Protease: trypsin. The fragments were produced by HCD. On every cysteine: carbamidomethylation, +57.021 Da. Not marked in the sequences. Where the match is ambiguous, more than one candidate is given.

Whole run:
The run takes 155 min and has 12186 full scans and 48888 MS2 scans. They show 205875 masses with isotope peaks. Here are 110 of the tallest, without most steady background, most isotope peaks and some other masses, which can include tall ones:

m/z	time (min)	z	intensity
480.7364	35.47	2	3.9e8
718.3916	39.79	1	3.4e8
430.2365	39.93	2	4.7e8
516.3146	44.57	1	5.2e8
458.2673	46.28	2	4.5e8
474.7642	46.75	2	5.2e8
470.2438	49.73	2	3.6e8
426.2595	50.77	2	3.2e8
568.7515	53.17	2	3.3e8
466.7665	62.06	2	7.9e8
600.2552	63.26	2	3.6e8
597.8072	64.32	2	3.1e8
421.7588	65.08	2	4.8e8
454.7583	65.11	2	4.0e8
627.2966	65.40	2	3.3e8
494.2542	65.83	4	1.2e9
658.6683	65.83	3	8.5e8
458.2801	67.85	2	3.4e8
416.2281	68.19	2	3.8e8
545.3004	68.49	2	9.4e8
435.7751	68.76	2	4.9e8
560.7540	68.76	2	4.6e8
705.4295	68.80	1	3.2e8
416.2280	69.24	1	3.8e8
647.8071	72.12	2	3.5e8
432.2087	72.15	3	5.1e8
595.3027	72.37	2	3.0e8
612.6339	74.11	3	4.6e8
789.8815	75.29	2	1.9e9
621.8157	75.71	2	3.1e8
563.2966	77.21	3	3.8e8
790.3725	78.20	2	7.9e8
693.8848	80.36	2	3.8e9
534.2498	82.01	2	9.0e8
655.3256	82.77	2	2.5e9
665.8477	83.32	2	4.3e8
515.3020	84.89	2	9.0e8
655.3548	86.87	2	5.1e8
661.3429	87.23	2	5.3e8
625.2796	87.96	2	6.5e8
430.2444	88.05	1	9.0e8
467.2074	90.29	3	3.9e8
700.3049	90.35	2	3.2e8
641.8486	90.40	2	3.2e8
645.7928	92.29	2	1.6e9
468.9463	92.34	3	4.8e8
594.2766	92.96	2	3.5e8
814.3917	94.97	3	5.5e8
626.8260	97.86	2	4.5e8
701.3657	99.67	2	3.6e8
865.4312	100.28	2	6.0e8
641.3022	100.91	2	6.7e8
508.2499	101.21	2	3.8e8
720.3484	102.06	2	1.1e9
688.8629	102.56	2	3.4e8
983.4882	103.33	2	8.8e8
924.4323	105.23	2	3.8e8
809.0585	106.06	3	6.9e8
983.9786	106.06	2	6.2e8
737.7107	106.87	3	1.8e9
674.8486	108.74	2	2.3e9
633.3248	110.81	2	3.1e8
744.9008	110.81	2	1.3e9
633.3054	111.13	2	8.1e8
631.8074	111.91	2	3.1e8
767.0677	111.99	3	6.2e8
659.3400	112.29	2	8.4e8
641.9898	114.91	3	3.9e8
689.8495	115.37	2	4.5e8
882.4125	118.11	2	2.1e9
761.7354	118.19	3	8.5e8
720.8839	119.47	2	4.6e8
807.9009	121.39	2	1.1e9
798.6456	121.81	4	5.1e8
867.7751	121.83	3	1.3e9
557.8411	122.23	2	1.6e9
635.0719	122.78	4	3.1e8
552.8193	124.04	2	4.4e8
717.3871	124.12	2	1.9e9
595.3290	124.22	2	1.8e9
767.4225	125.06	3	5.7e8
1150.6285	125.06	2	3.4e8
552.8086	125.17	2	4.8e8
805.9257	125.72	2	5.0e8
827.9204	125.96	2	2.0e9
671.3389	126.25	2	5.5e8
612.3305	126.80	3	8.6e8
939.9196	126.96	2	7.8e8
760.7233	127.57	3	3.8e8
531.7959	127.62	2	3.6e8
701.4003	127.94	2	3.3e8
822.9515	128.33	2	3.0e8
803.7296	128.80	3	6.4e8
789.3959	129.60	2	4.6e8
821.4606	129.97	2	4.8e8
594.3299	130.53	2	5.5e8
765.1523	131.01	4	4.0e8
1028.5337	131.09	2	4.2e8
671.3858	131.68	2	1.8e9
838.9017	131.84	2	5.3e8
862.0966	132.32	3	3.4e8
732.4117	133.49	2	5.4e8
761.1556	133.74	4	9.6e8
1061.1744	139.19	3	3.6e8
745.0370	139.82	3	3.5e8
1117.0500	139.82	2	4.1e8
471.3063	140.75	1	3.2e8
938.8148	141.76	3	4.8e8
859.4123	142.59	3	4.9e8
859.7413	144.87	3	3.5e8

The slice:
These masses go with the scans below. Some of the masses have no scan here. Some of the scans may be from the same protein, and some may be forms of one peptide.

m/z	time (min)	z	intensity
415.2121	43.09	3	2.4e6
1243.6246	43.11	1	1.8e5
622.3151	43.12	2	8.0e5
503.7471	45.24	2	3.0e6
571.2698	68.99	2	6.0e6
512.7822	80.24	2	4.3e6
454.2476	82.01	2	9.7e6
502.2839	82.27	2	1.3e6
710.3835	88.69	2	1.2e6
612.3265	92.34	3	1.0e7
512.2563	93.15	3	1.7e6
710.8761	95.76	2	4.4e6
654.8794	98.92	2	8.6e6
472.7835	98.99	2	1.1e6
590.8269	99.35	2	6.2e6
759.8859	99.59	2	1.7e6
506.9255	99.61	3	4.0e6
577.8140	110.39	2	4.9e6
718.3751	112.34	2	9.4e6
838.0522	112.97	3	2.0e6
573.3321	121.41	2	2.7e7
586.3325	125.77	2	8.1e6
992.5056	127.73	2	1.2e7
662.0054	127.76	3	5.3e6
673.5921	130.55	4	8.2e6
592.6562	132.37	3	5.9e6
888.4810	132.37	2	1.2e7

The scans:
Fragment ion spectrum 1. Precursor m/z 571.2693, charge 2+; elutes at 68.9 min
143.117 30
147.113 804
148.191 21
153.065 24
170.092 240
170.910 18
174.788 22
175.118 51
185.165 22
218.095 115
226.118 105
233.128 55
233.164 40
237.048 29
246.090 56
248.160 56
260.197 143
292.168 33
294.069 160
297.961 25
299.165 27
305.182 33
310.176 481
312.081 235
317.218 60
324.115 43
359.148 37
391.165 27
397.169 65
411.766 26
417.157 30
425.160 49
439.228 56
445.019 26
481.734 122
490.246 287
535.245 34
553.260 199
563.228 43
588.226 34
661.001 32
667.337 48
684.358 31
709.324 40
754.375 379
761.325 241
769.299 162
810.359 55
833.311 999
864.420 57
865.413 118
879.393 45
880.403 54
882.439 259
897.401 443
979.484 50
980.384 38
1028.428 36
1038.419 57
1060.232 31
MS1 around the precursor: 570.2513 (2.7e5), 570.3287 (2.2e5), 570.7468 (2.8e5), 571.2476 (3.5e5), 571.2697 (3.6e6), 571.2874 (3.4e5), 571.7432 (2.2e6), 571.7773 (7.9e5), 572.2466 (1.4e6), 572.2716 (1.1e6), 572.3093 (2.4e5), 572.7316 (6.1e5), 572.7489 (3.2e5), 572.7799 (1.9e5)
Best candidate: not identified

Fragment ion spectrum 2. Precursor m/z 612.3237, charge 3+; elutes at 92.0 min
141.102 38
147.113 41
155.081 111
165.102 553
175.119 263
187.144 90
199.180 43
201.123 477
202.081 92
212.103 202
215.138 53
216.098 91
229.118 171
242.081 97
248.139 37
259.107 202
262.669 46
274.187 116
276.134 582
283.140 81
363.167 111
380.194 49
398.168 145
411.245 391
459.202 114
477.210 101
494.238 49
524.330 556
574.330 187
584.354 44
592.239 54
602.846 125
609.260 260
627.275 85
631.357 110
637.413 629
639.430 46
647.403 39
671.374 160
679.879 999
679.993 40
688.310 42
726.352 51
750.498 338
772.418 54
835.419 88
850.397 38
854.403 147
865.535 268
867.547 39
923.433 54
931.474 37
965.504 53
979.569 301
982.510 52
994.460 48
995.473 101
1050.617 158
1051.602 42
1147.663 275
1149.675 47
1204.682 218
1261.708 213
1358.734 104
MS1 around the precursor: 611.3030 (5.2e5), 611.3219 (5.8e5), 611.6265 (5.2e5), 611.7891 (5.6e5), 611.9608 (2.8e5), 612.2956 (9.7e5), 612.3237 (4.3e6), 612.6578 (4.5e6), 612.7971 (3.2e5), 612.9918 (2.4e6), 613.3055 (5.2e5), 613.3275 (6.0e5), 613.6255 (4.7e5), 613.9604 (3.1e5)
Best candidate: FQSNPGGPANDIILHVR
Probability correct: 99%
Other possibilities: none
Assignments: 679.879 is y13^2+ | 637.413 is y5 | 276.134 is b2 | 524.330 is y4 | 201.123 is int. DI-28 | 411.245 is y3 | 750.498 is y6 | 979.569 is y8 | 1147.663 is y10 | 865.535 is y7 | 175.119 is y1 | 1204.682 is y11 | 1261.708 is y12 | 259.107 is b2-17 | 212.103 is int. NP | 574.330 is y10^2+ | 229.118 is int. DI | 671.374 is y13-17^2+ | 1050.617 is y9 | 398.168 is int. PAND | 602.846 is y11^2+ | 274.187 is y2 | 459.202 is b4-18 | 363.167 is b3 | 155.081 is int. PG | 631.357 is y12^2+ | 1358.734 is y13 | 477.210 is b4 | 202.081 is int. SN | 216.098 is int. QS | 283.140 is int. PAN | 380.194 is int. PGGPA | 494.238 is int. PGGPAN | 262.669 is y4^2+ | 688.310 is b7 | 248.139 is a2

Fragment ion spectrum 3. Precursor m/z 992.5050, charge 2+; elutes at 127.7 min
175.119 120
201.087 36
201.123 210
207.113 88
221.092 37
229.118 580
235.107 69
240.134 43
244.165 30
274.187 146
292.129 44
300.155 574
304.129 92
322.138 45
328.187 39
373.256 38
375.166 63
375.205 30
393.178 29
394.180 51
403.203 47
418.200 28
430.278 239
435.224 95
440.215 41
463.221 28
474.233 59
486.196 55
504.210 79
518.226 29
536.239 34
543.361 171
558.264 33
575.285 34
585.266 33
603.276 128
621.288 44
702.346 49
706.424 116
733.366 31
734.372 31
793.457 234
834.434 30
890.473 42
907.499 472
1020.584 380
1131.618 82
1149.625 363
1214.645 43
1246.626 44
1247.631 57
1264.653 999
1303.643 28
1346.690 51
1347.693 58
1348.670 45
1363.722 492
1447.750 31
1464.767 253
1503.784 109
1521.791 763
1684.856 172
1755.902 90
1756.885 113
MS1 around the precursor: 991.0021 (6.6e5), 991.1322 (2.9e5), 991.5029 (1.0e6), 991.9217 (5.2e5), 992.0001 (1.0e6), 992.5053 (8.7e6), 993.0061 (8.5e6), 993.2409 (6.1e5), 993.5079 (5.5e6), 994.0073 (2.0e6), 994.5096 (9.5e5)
Best candidate: VEAYGTVDELNSYLGVVR
Probability correct: 99%
Other possibilities: none
Assignments: 1264.653 is y11 | 1521.791 is y14 | 229.118 is b2 | 300.155 is b3 | 1363.722 is y12 | 907.499 is y8 | 1020.584 is y9 | 1149.625 is y10 | 1464.767 is y13 | 430.278 is y4 | 793.457 is y7 | 201.123 is a2 | 1684.856 is y15 | 543.361 is y5 | 274.187 is y2 | 603.276 is b6-18 | 175.119 is y1 | 706.424 is y6 | 1503.784 is y14-18 | 435.224 is a4 | 304.129 is int. YGT-18 | 1755.902 is y16 | 207.113 is int. AY-28 | 1131.618 is y10-18 | 235.107 is int. AY | 1347.693 is y12-17 13C | 1247.631 is y11-17 | 1346.690 is y12-17 | 702.346 is b7-18 | 322.138 is int. YGT | 621.288 is b6 | 292.129 is int. AYG | 890.473 is y8-17 | 373.256 is y3 | 221.092 is int. YG | 201.087 is int. EA | 1447.750 is y13-17 | 393.178 is int. AYGT | 463.221 is b4

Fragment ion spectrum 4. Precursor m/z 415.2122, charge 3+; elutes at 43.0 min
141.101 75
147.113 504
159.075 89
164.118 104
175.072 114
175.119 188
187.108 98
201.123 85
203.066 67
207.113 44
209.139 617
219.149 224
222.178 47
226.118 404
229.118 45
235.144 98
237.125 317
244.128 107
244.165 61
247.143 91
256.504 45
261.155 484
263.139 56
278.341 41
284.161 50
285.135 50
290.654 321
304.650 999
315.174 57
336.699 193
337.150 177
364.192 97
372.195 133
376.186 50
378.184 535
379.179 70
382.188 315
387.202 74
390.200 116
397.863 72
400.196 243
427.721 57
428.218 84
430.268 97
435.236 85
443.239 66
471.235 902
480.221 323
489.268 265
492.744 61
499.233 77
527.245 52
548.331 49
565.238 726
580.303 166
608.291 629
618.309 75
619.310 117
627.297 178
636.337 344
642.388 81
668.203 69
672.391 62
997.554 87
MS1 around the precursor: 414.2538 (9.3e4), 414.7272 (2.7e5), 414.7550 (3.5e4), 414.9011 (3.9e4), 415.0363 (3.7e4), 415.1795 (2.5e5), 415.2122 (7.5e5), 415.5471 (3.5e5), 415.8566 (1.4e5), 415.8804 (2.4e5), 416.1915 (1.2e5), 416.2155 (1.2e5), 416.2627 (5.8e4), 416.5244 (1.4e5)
Best candidate: HVYAHFVENK
Probability correct: 99%
Other possibilities: none
Assignments: 304.650 is b5^2+ | 471.235 is b4 | 608.291 is b5 | 209.139 is a2 | 378.184 is b6^2+ | 147.113 is y1 | 261.155 is y2 | 636.337 is y5 | 382.188 is b3-18 | 489.268 is y4 | 400.196 is b3 | 219.149 is int. FV-28 | 580.303 is a5 | 619.310 is y5-17 | 390.200 is y3 | 244.128 is y2-17 | 235.144 is int. VY-28 | 247.143 is int. FV | 201.123 is int. VE-28 | 387.202 is y6^2+ | 443.239 is a4 | 427.721 is b7^2+ | 263.139 is int. VY | 285.135 is int. HF | 376.186 is int. FVE | 229.118 is int. VE

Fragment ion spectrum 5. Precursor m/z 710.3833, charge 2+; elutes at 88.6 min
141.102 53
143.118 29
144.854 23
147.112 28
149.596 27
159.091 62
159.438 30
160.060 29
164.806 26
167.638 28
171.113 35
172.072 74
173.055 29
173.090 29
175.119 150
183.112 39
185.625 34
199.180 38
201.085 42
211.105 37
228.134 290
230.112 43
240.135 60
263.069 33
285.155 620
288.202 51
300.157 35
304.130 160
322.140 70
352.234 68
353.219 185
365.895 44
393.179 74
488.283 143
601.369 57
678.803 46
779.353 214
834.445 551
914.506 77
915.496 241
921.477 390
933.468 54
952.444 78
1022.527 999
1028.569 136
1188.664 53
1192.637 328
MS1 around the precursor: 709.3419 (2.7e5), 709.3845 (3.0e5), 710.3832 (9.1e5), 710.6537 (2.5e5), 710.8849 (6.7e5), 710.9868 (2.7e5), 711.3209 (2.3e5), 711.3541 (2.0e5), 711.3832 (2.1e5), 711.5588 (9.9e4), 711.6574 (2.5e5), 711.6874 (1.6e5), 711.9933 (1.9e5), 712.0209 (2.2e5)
Best candidate: INGITSPNAYTLR
Probability correct: 99%
Other possibilities: none
Assignments: 1022.527 is y9 | 285.155 is b3 | 834.445 is y7 | 921.477 is y8 | 1192.637 is y11 | 228.134 is b2 | 175.119 is y1 | 172.072 is int. NG | 288.202 is y2 | 211.105 is b2-17 | 171.113 is int. GI | 143.118 is int. GI-28

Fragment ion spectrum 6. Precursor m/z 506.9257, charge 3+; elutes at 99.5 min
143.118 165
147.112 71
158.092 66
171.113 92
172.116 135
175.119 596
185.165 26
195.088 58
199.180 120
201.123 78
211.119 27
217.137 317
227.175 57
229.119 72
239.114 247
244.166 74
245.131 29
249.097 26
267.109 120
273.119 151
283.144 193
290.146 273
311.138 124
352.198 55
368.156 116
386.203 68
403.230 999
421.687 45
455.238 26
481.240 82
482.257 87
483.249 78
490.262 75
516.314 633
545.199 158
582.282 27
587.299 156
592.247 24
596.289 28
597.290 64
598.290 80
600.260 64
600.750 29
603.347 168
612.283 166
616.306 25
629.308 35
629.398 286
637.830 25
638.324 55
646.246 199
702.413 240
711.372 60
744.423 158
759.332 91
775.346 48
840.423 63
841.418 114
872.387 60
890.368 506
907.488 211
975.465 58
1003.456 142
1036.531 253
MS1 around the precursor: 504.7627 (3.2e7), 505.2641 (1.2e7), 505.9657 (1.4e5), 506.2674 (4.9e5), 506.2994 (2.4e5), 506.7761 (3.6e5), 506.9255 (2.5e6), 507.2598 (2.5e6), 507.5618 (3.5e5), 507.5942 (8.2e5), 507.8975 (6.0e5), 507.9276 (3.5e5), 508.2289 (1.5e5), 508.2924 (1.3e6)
Best candidate: MLTHEYDLLIDR
Probability correct: 99%
Other possibilities: none
Assignments: 403.230 is y3 | 516.314 is y4 | 175.119 is y1 | 890.368 is b7 | 217.137 is a2 | 629.398 is y5 | 290.146 is y2 | 1036.531 is y8 | 239.114 is int. TH | 907.488 is y7 | 612.283 is b5 | 744.423 is y6 | 545.199 is int. HEYD | 587.299 is y9^2+ | 273.119 is y2-17 | 1003.456 is b8 | 267.109 is int. HE | 199.180 is int. LL-28 | 368.156 is int. THE | 481.240 is int. LTHE | 201.123 is int. DL-28 | 229.119 is int. DL | 386.203 is y3-17 | 158.092 is y1-17 | 975.465 is a8 | 227.175 is int. LL | 352.198 is int. LTH | 775.346 is b6 | 629.308 is y10-17^2+ | 245.131 is b2 | 211.119 is int. TH-28 | 249.097 is int. HE-18

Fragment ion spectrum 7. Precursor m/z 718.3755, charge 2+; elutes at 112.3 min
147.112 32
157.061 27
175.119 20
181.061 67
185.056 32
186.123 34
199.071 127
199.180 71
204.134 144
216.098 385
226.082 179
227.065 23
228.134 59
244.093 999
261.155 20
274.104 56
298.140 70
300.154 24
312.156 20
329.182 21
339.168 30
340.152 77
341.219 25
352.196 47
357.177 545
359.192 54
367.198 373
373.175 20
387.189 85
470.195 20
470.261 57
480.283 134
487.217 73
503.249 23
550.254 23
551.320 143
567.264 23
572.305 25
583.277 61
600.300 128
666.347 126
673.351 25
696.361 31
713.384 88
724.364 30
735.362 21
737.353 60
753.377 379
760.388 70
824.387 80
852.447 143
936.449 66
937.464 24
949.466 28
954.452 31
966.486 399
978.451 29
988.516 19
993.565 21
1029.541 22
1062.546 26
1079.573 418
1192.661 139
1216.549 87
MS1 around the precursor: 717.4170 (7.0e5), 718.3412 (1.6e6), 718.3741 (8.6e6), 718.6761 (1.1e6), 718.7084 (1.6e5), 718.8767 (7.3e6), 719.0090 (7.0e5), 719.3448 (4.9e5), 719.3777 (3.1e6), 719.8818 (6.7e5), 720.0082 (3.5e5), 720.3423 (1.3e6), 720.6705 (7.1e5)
Best candidate: NEILNVSDAIYGK
Probability correct: 99%
Other possibilities: none
Assignments: 244.093 is b2 | 357.177 is b3 | 1079.573 is y10 | 966.486 is y9 | 216.098 is a2 | 753.377 is y7 | 367.198 is y3 | 226.082 is b2-18 | 204.134 is y2 | 852.447 is y8 | 551.320 is y5 | 1192.661 is y11 | 480.283 is y4 | 666.347 is y6 | 387.189 is int. SDAI | 340.152 is b3-17 | 228.134 is int. LN | 470.261 is b4 | 274.104 is int. SDA | 186.123 is y2-18 | 147.112 is y1 | 339.168 is b3-18 | 949.466 is y9-17 | 1062.546 is y10-17 | 341.219 is int. ILN | 300.154 is int. DAI | 227.065 is b2-17 | 735.362 is y7-18 | 329.182 is a3 | 373.175 is int. VSDA

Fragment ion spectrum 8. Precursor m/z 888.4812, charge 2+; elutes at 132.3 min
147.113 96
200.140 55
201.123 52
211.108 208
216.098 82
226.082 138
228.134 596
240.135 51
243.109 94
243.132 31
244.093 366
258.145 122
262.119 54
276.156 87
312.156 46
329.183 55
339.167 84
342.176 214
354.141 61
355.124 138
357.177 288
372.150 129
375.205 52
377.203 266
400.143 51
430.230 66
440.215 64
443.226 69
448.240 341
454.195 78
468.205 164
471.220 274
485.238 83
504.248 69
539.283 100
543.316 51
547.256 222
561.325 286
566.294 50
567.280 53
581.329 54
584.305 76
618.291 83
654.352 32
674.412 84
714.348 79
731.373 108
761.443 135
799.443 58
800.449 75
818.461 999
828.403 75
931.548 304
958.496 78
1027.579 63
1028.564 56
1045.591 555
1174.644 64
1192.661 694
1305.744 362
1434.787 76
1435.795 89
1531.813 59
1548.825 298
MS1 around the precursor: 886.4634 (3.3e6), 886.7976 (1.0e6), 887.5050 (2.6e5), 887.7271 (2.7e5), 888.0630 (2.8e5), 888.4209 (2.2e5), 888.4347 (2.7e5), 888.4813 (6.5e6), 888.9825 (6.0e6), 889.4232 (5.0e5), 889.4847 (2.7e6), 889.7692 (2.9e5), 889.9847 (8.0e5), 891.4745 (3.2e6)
Best candidate: VQNELFNIGSLLATEK
Probability correct: 99%
Other possibilities: none
Assignments: 818.461 is y8 | 1192.661 is y11 | 228.134 is b2 | 1045.591 is y10 | 244.093 is int. NE | 1305.744 is y12 | 448.240 is y4 | 931.548 is y9 | 1548.825 is y14 | 357.177 is int. NEL | 561.325 is y5 | 471.220 is b4 | 377.203 is y3 | 342.176 is b3 | 211.108 is b2-17 | 226.082 is int. NE-18 | 761.443 is y7 | 372.150 is int. QNE | 258.145 is y2-18 | 731.373 is b6 | 147.113 is y1 | 243.109 is int. QN | 1435.795 is y13 13C | 276.156 is y2 | 674.412 is y6 | 339.167 is int. NEL-18 | 485.238 is int. QNEL | 216.098 is int. NE-28 | 714.348 is b6-17 | 454.195 is b4-17 | 958.496 is b8 | 584.305 is b5 | 1434.787 is y13 | 800.449 is y8-18 | 443.226 is a4 | 504.248 is int. NELF | 430.230 is y4-18 | 1174.644 is y11-18 | 1027.579 is y10-18 | 354.141 is int. QNE-18 | 1531.813 is y14-17 | 1028.564 is y10-17 | 200.140 is a2 | 262.119 is int. FN | 567.280 is b5-17 | 201.123 is int. SL | 375.205 is int. LFN | 543.316 is y5-18 | 566.294 is b5-18 | 243.132 is int. EL

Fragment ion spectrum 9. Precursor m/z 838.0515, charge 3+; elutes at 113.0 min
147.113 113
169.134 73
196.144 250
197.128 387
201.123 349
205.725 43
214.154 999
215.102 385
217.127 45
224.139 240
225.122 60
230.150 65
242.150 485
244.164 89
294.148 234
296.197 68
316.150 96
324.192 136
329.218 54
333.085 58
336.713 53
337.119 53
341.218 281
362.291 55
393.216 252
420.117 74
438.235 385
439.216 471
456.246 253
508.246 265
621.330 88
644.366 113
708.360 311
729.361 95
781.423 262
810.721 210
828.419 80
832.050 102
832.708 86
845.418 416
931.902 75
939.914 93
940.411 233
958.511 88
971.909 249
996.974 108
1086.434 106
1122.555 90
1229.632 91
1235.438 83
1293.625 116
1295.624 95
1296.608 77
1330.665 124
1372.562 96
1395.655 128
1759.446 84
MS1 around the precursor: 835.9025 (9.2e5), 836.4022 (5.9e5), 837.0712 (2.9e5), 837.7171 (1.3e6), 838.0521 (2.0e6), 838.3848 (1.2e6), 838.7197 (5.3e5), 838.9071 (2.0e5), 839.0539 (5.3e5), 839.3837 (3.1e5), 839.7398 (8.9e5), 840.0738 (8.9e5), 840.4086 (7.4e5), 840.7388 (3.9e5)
Best candidate: QIVDISGCDETGDYLHSIDVM(+15.99)K as its M+1 isotope
Probability correct: 99%
Other possibilities: none
Assignments: 214.154 is a2 | 242.150 is b2 | 439.216 is b4-17 | 845.418 is y7 | 438.235 is b4-18 | 215.102 is int. VD | 201.123 is int. IS | 708.360 is y6 | 341.218 is b3 | 508.246 is y4 | 781.423 is y7-64 | 456.246 is b4 | 393.216 is y3 | 971.909 is y17^2+ | 224.139 is b2-18 | 294.148 is y2 | 940.411 is y17-64^2+ 13C | 324.192 is b3-17 | 1330.665 is y12-64 | 1293.625 is y11 | 644.366 is y6-64 | 147.113 is y1 | 832.050 is p-17^3+ | 316.150 is int. DIS | 1372.562 is b13-18 | 939.914 is y17-64^2+ | 621.330 is y5 | 958.511 is y8 | 420.117 is int. SGCD | 230.150 is y2-64 | 225.122 is b2-17 | 333.085 is int. GCD | 329.218 is y3-64

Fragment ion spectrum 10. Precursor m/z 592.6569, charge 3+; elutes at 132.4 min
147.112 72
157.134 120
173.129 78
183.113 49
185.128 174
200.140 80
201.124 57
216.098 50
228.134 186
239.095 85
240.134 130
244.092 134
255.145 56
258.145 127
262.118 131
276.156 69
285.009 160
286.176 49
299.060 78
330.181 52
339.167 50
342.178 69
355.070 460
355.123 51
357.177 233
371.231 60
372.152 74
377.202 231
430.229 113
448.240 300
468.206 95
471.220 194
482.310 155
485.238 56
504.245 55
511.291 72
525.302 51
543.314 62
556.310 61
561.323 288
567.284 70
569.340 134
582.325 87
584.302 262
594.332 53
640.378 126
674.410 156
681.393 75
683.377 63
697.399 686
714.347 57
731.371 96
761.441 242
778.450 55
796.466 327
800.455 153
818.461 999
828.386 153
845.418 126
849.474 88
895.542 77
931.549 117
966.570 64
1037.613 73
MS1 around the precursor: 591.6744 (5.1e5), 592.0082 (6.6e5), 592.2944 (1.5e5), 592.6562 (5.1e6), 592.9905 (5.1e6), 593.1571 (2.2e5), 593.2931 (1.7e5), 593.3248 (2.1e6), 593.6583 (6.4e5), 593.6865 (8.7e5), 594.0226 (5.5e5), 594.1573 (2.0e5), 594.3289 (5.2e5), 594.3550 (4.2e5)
The same neutral mass as scan 8, at another charge and at about the same time. Recurring here: scan 8's y2, y3, y4, y5, y6, y7, y8 and y9.
Best candidate: VQNELFNIGSLLATEK
Probability correct: 99%
Other possibilities: none
Assignments: 818.461 is y8 | 448.240 is y4 | 561.323 is y5 | 584.302 is b5 | 761.441 is y7 | 357.177 is int. NEL | 377.202 is y3 | 471.220 is b4 | 228.134 is b2 | 185.128 is int. LA | 674.410 is y6 | 828.386 is b7-17 | 800.455 is y8-18 | 244.092 is int. NE | 262.118 is int. FN | 258.145 is y2-18 | 845.418 is b7 | 157.134 is int. LA-28 | 931.549 is y9 | 430.229 is y4-18 | 731.371 is b6 | 200.140 is a2 | 173.129 is int. SL-28 | 372.152 is int. QNE | 147.112 is y1 | 567.284 is b5-17 | 342.178 is b3 | 276.156 is y2 | 543.314 is y5-18 | 556.310 is a5 | 371.231 is int. IGSL | 201.124 is int. SL | 714.347 is b6-17 | 485.238 is int. QNEL | 504.245 is int. NELF | 339.167 is int. NEL-18 | 216.098 is int. NE-28 | 286.176 is int. LAT | 183.113 is int. SL-18

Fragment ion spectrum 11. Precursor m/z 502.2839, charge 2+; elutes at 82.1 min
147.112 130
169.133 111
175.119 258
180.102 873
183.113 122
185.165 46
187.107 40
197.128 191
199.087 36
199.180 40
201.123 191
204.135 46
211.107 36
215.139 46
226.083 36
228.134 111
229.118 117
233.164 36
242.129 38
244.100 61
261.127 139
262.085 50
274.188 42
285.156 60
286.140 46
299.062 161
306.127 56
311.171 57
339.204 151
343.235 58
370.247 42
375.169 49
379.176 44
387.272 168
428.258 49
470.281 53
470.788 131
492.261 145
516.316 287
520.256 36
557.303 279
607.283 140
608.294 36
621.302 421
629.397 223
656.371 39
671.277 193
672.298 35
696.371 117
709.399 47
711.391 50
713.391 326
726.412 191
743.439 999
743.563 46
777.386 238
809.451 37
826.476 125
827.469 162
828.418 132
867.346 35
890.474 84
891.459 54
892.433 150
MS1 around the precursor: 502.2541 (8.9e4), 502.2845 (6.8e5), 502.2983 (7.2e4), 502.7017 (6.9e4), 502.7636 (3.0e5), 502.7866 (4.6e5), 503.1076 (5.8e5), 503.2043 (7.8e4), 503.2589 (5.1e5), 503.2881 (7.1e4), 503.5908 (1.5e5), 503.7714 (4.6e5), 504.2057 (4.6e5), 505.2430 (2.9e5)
Best candidate: LM(+15.99)NLELVR
Probability correct: 99%
Other possibilities: none
Assignments: 743.439 is y6 | 516.316 is y4 | 175.119 is y1 | 629.397 is y5 | 726.412 is y6-17 | 197.128 is b2-64 | 387.272 is y3 | 261.127 is b2 | 826.476 is y7-64 | 890.474 is y7 | 311.171 is b3-64 | 375.169 is b3 | 370.247 is y3-17 | 274.188 is y2

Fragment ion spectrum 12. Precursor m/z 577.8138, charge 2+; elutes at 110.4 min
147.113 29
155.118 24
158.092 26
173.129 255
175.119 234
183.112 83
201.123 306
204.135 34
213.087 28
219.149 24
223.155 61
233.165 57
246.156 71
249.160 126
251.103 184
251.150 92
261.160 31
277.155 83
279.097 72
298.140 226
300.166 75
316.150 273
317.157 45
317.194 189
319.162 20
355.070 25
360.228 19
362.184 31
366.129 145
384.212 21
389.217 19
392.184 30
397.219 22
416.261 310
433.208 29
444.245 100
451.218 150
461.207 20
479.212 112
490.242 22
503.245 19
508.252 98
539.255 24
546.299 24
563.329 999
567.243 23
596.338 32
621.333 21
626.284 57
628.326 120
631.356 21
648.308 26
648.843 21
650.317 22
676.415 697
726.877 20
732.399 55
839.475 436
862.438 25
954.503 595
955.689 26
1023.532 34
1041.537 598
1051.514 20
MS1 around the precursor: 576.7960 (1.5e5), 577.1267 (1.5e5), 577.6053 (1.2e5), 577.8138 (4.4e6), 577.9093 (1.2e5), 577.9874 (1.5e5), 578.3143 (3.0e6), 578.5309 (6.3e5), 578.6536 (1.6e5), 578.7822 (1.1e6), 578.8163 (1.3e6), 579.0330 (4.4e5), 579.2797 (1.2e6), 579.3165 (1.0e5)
Best candidate: LSDYLFVAAR
Probability correct: 99%
Other possibilities: none
Assignments: 563.329 is y5 | 676.415 is y6 | 1041.537 is y9 | 954.503 is y8 | 839.475 is y7 | 416.261 is y4 | 201.123 is b2 | 316.150 is b3 | 173.129 is a2 | 175.119 is y1 | 298.140 is b3-18 | 317.194 is y3 | 251.103 is int. DY-28 | 451.218 is a4 | 366.129 is int. SDY | 249.160 is int. YL-28 | 479.212 is b4 | 277.155 is int. YL | 183.112 is b2-18 | 300.166 is y3-17 | 279.097 is int. DY | 246.156 is y2 | 233.165 is int. LF-28 | 1023.532 is y9-18 | 261.160 is int. LF | 392.184 is int. DYL | 158.092 is y1-17 | 546.299 is y5-17 | 461.207 is b4-18 | 360.228 is int. LFV | 389.217 is int. FVAA

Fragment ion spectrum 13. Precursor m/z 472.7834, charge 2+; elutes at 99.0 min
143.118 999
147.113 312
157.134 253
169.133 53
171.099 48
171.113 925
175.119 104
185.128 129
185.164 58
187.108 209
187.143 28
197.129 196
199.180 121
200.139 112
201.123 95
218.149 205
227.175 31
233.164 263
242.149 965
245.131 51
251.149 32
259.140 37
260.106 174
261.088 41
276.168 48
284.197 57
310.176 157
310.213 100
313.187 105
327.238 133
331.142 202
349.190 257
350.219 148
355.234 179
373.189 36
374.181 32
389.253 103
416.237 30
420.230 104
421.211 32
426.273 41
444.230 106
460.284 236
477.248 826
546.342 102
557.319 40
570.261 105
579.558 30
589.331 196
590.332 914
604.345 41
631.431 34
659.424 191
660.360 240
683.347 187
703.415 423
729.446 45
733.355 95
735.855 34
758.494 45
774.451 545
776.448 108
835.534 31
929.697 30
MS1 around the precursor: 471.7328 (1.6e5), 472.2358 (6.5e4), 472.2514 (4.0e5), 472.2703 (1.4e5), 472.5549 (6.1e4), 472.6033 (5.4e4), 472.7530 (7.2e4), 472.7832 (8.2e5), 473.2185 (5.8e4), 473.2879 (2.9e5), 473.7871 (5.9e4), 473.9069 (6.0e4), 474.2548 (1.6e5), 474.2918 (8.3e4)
Best candidate: GLALIGAMAK
Probability correct: 99%
Other possibilities: none
Assignments: 143.118 is a2 | 242.149 is b3 | 171.113 is b2 | 590.332 is y6 | 477.248 is y5 | 774.451 is y8 | 703.415 is y7 | 147.113 is y1 | 349.190 is y3 | 157.134 is int. LA-28 | 218.149 is y2 | 331.142 is int. GAMA | 355.234 is b4 | 260.106 is int. GAM | 327.238 is a4 | 185.128 is int. LA | 199.180 is int. LI-28 | 200.139 is y2-18 | 420.230 is y4 | 201.123 is y2-17 | 284.197 is int. LIG | 373.189 is int. IGAM | 227.175 is int. LI
Probably mixed in: VLHPVLVAEALTR [z=3] - 175.119 is y1 | 276.168 is y2 | 350.219 is b3 | 460.284 is y4 | 546.342 is b5 | 589.331 is y5 | 659.424 is b6 | 758.494 is b7

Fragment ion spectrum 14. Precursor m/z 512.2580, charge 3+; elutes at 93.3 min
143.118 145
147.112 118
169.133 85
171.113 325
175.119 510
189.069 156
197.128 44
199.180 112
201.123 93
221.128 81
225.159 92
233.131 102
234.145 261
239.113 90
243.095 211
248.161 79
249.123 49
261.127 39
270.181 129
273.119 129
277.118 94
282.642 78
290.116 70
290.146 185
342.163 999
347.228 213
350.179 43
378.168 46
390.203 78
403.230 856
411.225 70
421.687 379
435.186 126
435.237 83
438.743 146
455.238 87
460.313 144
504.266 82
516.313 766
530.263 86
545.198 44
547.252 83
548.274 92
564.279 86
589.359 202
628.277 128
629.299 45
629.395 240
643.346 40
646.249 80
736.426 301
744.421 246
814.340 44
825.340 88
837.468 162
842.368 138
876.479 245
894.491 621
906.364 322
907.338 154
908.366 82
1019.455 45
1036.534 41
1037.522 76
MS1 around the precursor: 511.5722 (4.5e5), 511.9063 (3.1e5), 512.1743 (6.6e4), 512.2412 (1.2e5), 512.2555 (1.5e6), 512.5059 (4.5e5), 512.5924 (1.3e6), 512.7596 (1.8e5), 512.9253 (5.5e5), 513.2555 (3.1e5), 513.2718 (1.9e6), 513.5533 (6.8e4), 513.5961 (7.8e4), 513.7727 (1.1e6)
Compared with scan 6, the neutral mass is about 16.00 Da heavier. Recurring here: scan 6's y1, y2, y3, y4, y5, y6 and y8. Moved by the same mass: that scan's b2 to 261.127, b5 to 628.277, b7 to 906.364, b8 to 1019.455.
Best candidate: M(+15.99)LTHEYDLLIDR
Probability correct: 99%
Other possibilities: none
Assignments: 403.230 is y3 | 516.313 is y4 | 175.119 is y1 | 906.364 is b7 | 744.421 is y6 | 629.395 is y5 | 290.146 is y2 | 842.368 is b7-64 | 273.119 is y2-17 | 628.277 is b5 | 233.131 is a2 | 564.279 is b5-64 | 435.237 is b4-64 | 629.299 is y10-17^2+ | 1019.455 is b8 | 197.128 is b2-64 | 545.198 is int. HEYD | 1036.534 is y8 | 261.127 is b2

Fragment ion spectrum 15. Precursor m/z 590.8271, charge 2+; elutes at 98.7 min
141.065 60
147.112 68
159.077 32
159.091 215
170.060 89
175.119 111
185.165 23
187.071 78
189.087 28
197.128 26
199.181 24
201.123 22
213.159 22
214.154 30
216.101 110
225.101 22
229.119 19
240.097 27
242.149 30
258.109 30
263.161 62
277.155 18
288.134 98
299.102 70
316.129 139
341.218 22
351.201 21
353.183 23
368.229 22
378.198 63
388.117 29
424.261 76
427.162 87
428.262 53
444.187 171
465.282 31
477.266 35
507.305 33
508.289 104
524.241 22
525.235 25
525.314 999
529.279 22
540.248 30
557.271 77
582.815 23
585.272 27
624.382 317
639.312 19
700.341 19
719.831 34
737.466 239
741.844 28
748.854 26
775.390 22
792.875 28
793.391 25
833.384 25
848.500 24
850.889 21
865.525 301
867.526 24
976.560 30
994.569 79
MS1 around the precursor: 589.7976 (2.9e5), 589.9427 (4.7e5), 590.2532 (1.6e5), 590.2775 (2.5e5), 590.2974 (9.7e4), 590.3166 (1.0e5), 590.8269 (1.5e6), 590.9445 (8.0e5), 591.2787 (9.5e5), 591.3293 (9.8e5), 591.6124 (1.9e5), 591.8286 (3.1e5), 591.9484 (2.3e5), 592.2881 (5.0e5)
Best candidate: WEQLVPPGVR
Probability correct: 99%
Other possibilities: none
Assignments: 525.314 is y5 | 624.382 is y6 | 865.525 is y8 | 737.466 is y7 | 159.091 is W immonium | 444.187 is b3 | 316.129 is b2 | 175.119 is y1 | 508.289 is y5-17 | 288.134 is a2 | 427.162 is b3-17 | 994.569 is y9 | 557.271 is b4 | 263.161 is y5^2+ | 428.262 is y4 | 258.109 is int. EQ | 976.560 is y9-18 | 540.248 is b4-17 | 214.154 is int. QL-28 | 242.149 is int. QL | 240.097 is int. EQ-18 | 197.128 is int. VP | 848.500 is y8-17 | 185.165 is int. LV-28 | 341.218 is int. QLV | 529.279 is a4 | 213.159 is int. LV | 351.201 is int. VPPG | 639.312 is b5-17

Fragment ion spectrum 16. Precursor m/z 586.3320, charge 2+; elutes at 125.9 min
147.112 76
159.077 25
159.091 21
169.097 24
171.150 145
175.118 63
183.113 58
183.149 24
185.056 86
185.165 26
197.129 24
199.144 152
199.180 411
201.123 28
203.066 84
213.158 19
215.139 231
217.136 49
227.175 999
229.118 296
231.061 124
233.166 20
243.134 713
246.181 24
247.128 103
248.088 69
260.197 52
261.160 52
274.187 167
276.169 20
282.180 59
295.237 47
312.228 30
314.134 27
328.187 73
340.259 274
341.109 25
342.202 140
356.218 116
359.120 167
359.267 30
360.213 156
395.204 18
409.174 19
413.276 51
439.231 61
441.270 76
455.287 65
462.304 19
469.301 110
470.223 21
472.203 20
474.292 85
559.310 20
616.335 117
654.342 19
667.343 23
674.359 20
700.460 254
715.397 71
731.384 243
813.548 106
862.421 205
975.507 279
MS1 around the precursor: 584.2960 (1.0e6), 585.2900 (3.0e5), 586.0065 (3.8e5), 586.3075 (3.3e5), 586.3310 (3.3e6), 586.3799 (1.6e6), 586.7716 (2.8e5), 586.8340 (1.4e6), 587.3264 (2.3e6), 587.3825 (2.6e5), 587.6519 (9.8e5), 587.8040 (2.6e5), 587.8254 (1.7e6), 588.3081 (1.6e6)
Best candidate: DDQIIIDVIK
Probability correct: 90%
Other possibilities: none
Assignments: 700.460 is y6 | 359.120 is b3 | 231.061 is b2 | 813.548 is y7 | 474.292 is y4 | 203.066 is a2 | 147.112 is y1 | 260.197 is y2 | 359.267 is y3 | 341.109 is b3-18 | 472.203 is b4 | 462.304 is y8-18^2+

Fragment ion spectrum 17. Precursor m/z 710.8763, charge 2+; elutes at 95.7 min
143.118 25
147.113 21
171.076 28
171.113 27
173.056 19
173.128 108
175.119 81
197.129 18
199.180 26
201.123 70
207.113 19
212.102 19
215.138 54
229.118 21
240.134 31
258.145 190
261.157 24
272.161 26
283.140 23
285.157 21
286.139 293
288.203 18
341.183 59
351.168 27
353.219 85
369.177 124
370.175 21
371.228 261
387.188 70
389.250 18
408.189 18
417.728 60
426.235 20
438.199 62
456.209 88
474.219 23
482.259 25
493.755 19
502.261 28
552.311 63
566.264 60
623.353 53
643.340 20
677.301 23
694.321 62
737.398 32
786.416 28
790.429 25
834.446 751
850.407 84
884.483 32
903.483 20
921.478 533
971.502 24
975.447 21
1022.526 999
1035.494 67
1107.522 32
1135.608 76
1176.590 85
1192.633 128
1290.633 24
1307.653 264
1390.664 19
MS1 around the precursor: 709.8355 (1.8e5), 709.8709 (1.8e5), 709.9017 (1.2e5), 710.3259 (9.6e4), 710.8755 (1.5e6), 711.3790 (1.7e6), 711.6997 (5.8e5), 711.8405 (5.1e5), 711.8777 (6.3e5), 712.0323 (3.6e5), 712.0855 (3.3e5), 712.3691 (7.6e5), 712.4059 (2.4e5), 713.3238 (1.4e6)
Compared with scan 5, the neutral mass is about 0.99 Da heavier. Recurring here: that scan's y1, y2, y7, y8, y9 and y11. Shifted by that mass: that scan's b2 to 229.118, b3 to 286.139.
Best candidate: IN(+0.98)GITSPNAYTLR
Probability correct: 99%
Other possibilities: none
Assignments: 1022.526 is y9 | 834.446 is y7 | 921.478 is y8 | 286.139 is b3 | 1307.653 is y12 | 258.145 is a3 | 1192.633 is y11 | 175.119 is y1 | 1135.608 is y10 | 201.123 is a2 | 387.188 is int. N(+0.98)GIT | 552.311 is y4 | 417.728 is y7^2+ | 215.138 is int. IT | 623.353 is y5 | 737.398 is y6 | 171.113 is int. GI | 272.161 is int. GIT | 482.259 is b5-18 | 143.118 is int. GI-28 | 1290.633 is y12-17 | 283.140 is int. PNA | 229.118 is b2 | 212.102 is int. PN | 173.056 is int. N(+0.98)G | 197.129 is int. IT-18 | 288.203 is y2 | 389.250 is y3

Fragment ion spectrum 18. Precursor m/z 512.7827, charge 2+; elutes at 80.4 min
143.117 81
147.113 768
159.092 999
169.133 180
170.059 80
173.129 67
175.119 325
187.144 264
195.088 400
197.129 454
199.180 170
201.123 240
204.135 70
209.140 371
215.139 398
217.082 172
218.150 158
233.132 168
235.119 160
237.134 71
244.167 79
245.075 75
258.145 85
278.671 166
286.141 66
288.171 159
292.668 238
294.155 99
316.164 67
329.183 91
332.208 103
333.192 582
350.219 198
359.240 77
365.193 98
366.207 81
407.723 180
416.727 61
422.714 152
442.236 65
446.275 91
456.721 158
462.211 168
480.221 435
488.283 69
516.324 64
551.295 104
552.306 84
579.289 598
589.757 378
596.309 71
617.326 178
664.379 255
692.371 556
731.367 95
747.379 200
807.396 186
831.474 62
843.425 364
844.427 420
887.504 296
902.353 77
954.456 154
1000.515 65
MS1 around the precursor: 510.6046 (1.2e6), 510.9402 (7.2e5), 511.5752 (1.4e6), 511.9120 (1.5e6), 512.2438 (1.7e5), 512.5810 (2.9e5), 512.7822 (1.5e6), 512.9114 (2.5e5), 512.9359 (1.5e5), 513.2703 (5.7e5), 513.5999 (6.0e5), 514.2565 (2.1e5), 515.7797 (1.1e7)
Best candidate: HGVADVLWK
Probability correct: 99%
Other possibilities: none
Assignments: 159.092 is W immonium | 147.113 is y1 | 579.289 is b6 | 333.192 is y2 | 692.371 is b7 | 480.221 is b5 | 195.088 is b2 | 887.504 is y8 | 664.379 is a7 | 462.211 is b5-18 | 551.295 is a6 | 294.155 is b3 | 365.193 is b4 | 446.275 is y3 | 366.207 is y6^2+ | 316.164 is y2-17 | 286.141 is int. VAD

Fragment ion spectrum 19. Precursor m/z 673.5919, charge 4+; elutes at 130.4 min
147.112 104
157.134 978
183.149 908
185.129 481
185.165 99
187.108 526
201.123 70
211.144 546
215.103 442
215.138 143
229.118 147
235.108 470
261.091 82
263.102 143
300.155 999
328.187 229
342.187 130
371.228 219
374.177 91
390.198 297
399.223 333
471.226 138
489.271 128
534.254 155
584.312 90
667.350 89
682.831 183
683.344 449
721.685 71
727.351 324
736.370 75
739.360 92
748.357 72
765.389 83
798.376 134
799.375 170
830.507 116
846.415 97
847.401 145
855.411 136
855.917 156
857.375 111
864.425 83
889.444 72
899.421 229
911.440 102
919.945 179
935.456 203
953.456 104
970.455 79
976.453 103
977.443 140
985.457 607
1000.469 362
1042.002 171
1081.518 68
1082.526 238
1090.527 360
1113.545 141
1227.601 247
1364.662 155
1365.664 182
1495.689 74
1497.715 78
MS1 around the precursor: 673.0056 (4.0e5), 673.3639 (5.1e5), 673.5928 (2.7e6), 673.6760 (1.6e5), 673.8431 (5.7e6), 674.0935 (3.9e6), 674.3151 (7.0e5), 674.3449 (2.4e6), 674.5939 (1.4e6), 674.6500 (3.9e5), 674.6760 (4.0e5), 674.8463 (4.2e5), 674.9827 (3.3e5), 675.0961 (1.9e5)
Best candidate: ALDVLPIMELTMHNLTTDGHVNEK
Probability correct: 99%
Other possibilities: none
Assignments: 300.155 is b3 | 157.134 is a2 | 183.149 is int. LP-28 | 985.457 is y17^2+ | 211.144 is int. LP | 187.108 is int. DV-28 | 185.129 is b2 | 683.344 is y6 | 215.103 is int. DV | 1000.469 is y9 | 1090.527 is y19^2+ | 399.223 is b4 | 727.351 is y19^3+ | 390.198 is y3 | 1227.601 is y11 | 899.421 is y8 | 328.187 is int. LDV | 371.228 is a4 | 682.831 is y12^2+ | 1365.664 is y12 13C | 919.945 is y16^2+ | 1042.002 is y18^2+ | 855.917 is y15^2+ 13C | 1364.662 is y12 | 229.118 is int. LD | 215.138 is int. LT | 1113.545 is y10 | 471.226 is int. PIME | 855.411 is y15^2+ | 798.376 is y7 | 342.187 is int. PIM | 489.271 is y4 | 147.112 is y1 | 976.453 is y17-18^2+ | 911.440 is y16-17^2+ | 846.415 is y15-18^2+ | 374.177 is int. IME | 584.312 is int. PIMEL | 261.091 is int. ME | 1495.689 is y13 | 748.357 is y13^2+ | 201.123 is int. LD-28 | 1081.518 is y19-18^2+

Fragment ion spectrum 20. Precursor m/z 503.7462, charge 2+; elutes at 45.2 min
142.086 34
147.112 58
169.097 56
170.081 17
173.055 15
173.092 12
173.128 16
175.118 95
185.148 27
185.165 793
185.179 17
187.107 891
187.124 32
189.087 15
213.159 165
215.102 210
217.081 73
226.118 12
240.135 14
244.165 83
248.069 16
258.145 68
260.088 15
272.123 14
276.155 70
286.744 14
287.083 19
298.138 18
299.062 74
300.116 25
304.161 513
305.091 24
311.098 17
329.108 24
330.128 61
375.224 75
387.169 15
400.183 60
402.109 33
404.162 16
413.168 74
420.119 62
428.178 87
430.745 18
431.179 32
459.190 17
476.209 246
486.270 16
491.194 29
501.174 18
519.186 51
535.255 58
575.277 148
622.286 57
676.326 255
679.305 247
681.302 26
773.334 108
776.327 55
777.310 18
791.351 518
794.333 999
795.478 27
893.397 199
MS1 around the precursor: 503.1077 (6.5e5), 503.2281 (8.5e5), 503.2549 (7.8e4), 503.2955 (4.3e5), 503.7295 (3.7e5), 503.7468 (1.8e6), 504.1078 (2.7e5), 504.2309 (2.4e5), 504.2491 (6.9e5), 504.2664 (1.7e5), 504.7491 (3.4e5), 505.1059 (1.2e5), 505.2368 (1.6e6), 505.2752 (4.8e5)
Best candidate: LVDGSCVEK
Probability correct: 99%
Other possibilities: none
Assignments: 794.333 is y7 | 185.165 is a2 | 679.305 is y6 | 893.397 is y8 | 213.159 is b2 | 375.224 is y3 | 276.155 is y2 | 258.145 is y2-18 | 420.119 is int. DGSC | 535.255 is y4 | 147.112 is y1 | 622.286 is y5 | 776.327 is y7-18 | 305.091 is int. GSC | 287.083 is int. GSC-18 | 777.310 is y7-17 | 404.162 is int. GSCV | 260.088 is int. DGS | 272.123 is int. VDG
Probably mixed in: DVDTVGDER [z=2] - 175.118 is y1 | 215.102 is b2 | 304.161 is y2 | 330.128 is b3 | 431.179 is b4 | 476.209 is y4 | 575.277 is y5 | 676.326 is y6 | 791.351 is y7

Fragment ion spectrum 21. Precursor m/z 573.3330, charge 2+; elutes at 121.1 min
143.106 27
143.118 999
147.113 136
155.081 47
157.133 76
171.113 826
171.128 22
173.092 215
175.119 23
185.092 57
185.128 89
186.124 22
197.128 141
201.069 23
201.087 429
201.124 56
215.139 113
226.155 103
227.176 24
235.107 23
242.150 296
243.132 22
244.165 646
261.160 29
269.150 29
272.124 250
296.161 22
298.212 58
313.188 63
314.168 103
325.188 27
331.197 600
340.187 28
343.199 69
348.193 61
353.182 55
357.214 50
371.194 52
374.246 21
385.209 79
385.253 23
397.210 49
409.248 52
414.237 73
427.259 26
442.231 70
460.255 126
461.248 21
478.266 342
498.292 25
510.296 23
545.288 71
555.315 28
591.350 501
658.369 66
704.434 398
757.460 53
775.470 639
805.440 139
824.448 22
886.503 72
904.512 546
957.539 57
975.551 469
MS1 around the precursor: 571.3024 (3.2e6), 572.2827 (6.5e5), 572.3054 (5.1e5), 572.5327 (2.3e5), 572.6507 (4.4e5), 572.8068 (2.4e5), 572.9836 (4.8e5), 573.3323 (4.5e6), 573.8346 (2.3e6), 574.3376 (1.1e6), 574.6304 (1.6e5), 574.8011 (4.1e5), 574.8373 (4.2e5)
Best candidate: GLAEAILFSPK
Probability correct: 99%
Other possibilities: none
Assignments: 143.118 is a2 | 171.113 is b2 | 244.165 is y2 | 775.470 is y7 | 331.197 is y3 | 904.512 is y8 | 591.350 is y5 | 975.551 is y9 | 201.087 is int. AE | 704.434 is y6 | 478.266 is y4 | 242.150 is b3 | 272.124 is int. AEA | 173.092 is int. AE-28 | 147.113 is y1 | 460.255 is y4-18 | 226.155 is y2-18 | 314.168 is y3-17 | 185.128 is int. LA | 385.209 is int. LAEA | 157.133 is int. LA-28 | 414.237 is a5 | 886.503 is y8-18 | 442.231 is b5 | 343.199 is a4 | 313.188 is y3-18 | 348.193 is int. LFS | 298.212 is int. AIL | 957.539 is y9-18 | 185.092 is int. SP | 353.182 is b4-18 | 757.460 is y7-18 | 371.194 is b4 | 261.160 is int. LF | 555.315 is b6 | 227.176 is int. IL | 235.107 is int. FS | 374.246 is int. ILF
Probably mixed in: EIVFICPLR [z=2] - 175.119 is y1 | 243.132 is b2 | 385.253 is y3 | 545.288 is y4 | 658.369 is y5 | 805.440 is y6

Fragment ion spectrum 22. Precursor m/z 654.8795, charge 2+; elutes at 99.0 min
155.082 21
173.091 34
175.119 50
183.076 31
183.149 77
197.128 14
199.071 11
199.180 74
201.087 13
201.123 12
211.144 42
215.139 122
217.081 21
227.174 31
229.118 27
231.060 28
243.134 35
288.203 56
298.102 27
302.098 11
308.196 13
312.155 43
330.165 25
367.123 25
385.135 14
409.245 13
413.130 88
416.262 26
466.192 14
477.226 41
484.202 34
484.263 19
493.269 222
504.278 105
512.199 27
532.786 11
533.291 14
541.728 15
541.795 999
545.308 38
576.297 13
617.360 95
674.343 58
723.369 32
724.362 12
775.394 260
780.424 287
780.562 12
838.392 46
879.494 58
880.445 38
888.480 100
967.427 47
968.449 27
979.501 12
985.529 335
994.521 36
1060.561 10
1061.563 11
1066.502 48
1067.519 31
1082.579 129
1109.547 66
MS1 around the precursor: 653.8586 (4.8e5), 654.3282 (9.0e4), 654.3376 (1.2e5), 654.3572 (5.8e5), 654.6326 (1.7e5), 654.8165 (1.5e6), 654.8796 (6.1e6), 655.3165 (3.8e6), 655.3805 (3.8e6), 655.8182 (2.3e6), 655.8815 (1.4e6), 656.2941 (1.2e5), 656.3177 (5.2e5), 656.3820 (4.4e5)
Best candidate: LLPPITEEQIR
Probability correct: 99%
Other possibilities: none
Assignments: 541.795 is y9^2+ | 985.529 is y8 | 775.394 is y6 | 493.269 is y8^2+ | 1082.579 is y9 | 215.139 is int. IT | 888.480 is y7 | 183.149 is int. LP-28 | 199.180 is a2 | 674.343 is y5 | 288.203 is y2 | 175.119 is y1 | 211.144 is int. LP | 545.308 is y4 | 227.174 is b2 | 416.262 is y3 | 484.263 is y8-18^2+ | 533.291 is y9-18^2+ 13C | 197.128 is int. IT-18 | 409.245 is int. PPIT | 308.196 is int. LPP | 532.786 is y9-18^2+
Probably mixed in: EIVEDFVNESK [z=2] - 243.134 is b2 | 477.226 is y4 | 576.297 is y5 | 723.369 is y6 | 838.392 is y7 | 1066.502 is y9

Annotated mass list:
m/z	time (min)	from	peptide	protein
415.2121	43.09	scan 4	HVYAHFVENK	Nicotinate-nucleotide adenylyltransferase (Q6MK64)
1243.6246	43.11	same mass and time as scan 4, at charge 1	HVYAHFVENK	Nicotinate-nucleotide adenylyltransferase (Q6MK64)
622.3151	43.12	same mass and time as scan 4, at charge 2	HVYAHFVENK	Nicotinate-nucleotide adenylyltransferase (Q6MK64)
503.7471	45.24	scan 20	LVDGSCVEK	Corrinoid adenosyltransferase (Q6MMM3)
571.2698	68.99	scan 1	unknown	-
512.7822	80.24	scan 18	HGVADVLWK	Corrinoid adenosyltransferase (Q6MMM3)
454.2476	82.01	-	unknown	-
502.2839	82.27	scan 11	LM(+15.99)NLELVR	Nicotinate-nucleotide adenylyltransferase (Q6MK64)
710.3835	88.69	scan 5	INGITSPNAYTLR	Lipoprotein (Q6MIL1)
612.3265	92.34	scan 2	FQSNPGGPANDIILHVR	Nicotinate-nucleotide adenylyltransferase (Q6MK64)
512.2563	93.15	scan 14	M(+15.99)LTHEYDLLIDR	Nicotinate-nucleotide adenylyltransferase (Q6MK64)
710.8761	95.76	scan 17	IN(+0.98)GITSPNAYTLR	Lipoprotein (Q6MIL1)
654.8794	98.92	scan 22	LLPPITEEQIR	Corrinoid adenosyltransferase (Q6MMM3)
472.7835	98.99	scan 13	GLALIGAMAK	Lipoprotein (Q6MIL1)
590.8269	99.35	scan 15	WEQLVPPGVR	Nicotinate-nucleotide adenylyltransferase (Q6MK64)
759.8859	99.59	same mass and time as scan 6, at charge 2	MLTHEYDLLIDR	Nicotinate-nucleotide adenylyltransferase (Q6MK64)
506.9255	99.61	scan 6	MLTHEYDLLIDR	Nicotinate-nucleotide adenylyltransferase (Q6MK64)
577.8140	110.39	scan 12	LSDYLFVAAR	Corrinoid adenosyltransferase (Q6MMM3)
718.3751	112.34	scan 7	NEILNVSDAIYGK	Nicotinate-nucleotide adenylyltransferase (Q6MK64)
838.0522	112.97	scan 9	QIVDISGCDETGDYLHSIDVM(+15.99)K as its M+1 isotope	Nicotinate-nucleotide adenylyltransferase (Q6MK64)
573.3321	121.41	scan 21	GLAEAILFSPK	Nicotinate-nucleotide adenylyltransferase (Q6MK64)
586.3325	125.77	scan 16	DDQIIIDVIK	Nicotinate-nucleotide adenylyltransferase (Q6MK64)
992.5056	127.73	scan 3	VEAYGTVDELNSYLGVVR	Corrinoid adenosyltransferase (Q6MMM3)
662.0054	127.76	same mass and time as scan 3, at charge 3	VEAYGTVDELNSYLGVVR	Corrinoid adenosyltransferase (Q6MMM3)
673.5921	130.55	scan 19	ALDVLPIMELTMHNLTTDGHVNEK	Nicotinate-nucleotide adenylyltransferase (Q6MK64)
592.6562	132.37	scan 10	VQNELFNIGSLLATEK	Corrinoid adenosyltransferase (Q6MMM3)
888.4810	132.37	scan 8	VQNELFNIGSLLATEK	Corrinoid adenosyltransferase (Q6MMM3)

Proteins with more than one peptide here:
- Scans 2, 4, 6, 7, 9, 11, 14, 15, 16, 19 and 21: 10 peptides of Nicotinate-nucleotide adenylyltransferase (Bd2547, Q6MK64). These scans cover residues 81-92, 129-145, 189-198, 211-218, 220-243, 281-304, 407-438 and 447-456 of its 468 residues.
- Scans 3, 8, 10, 12, 18, 20 and 22: 6 peptides of Corrinoid adenosyltransferase (Bd1602, Q6MMM3). These scans cover residues 31-39, 44-61, 80-95, 101-111, 176-185 and 191-199 of its 201 residues.
- Scans 5, 13 and 17: 2 peptides of Lipoprotein (Bd3144, Q6MIL1). These scans cover residues 54-66 and 124-133 of its 240 residues.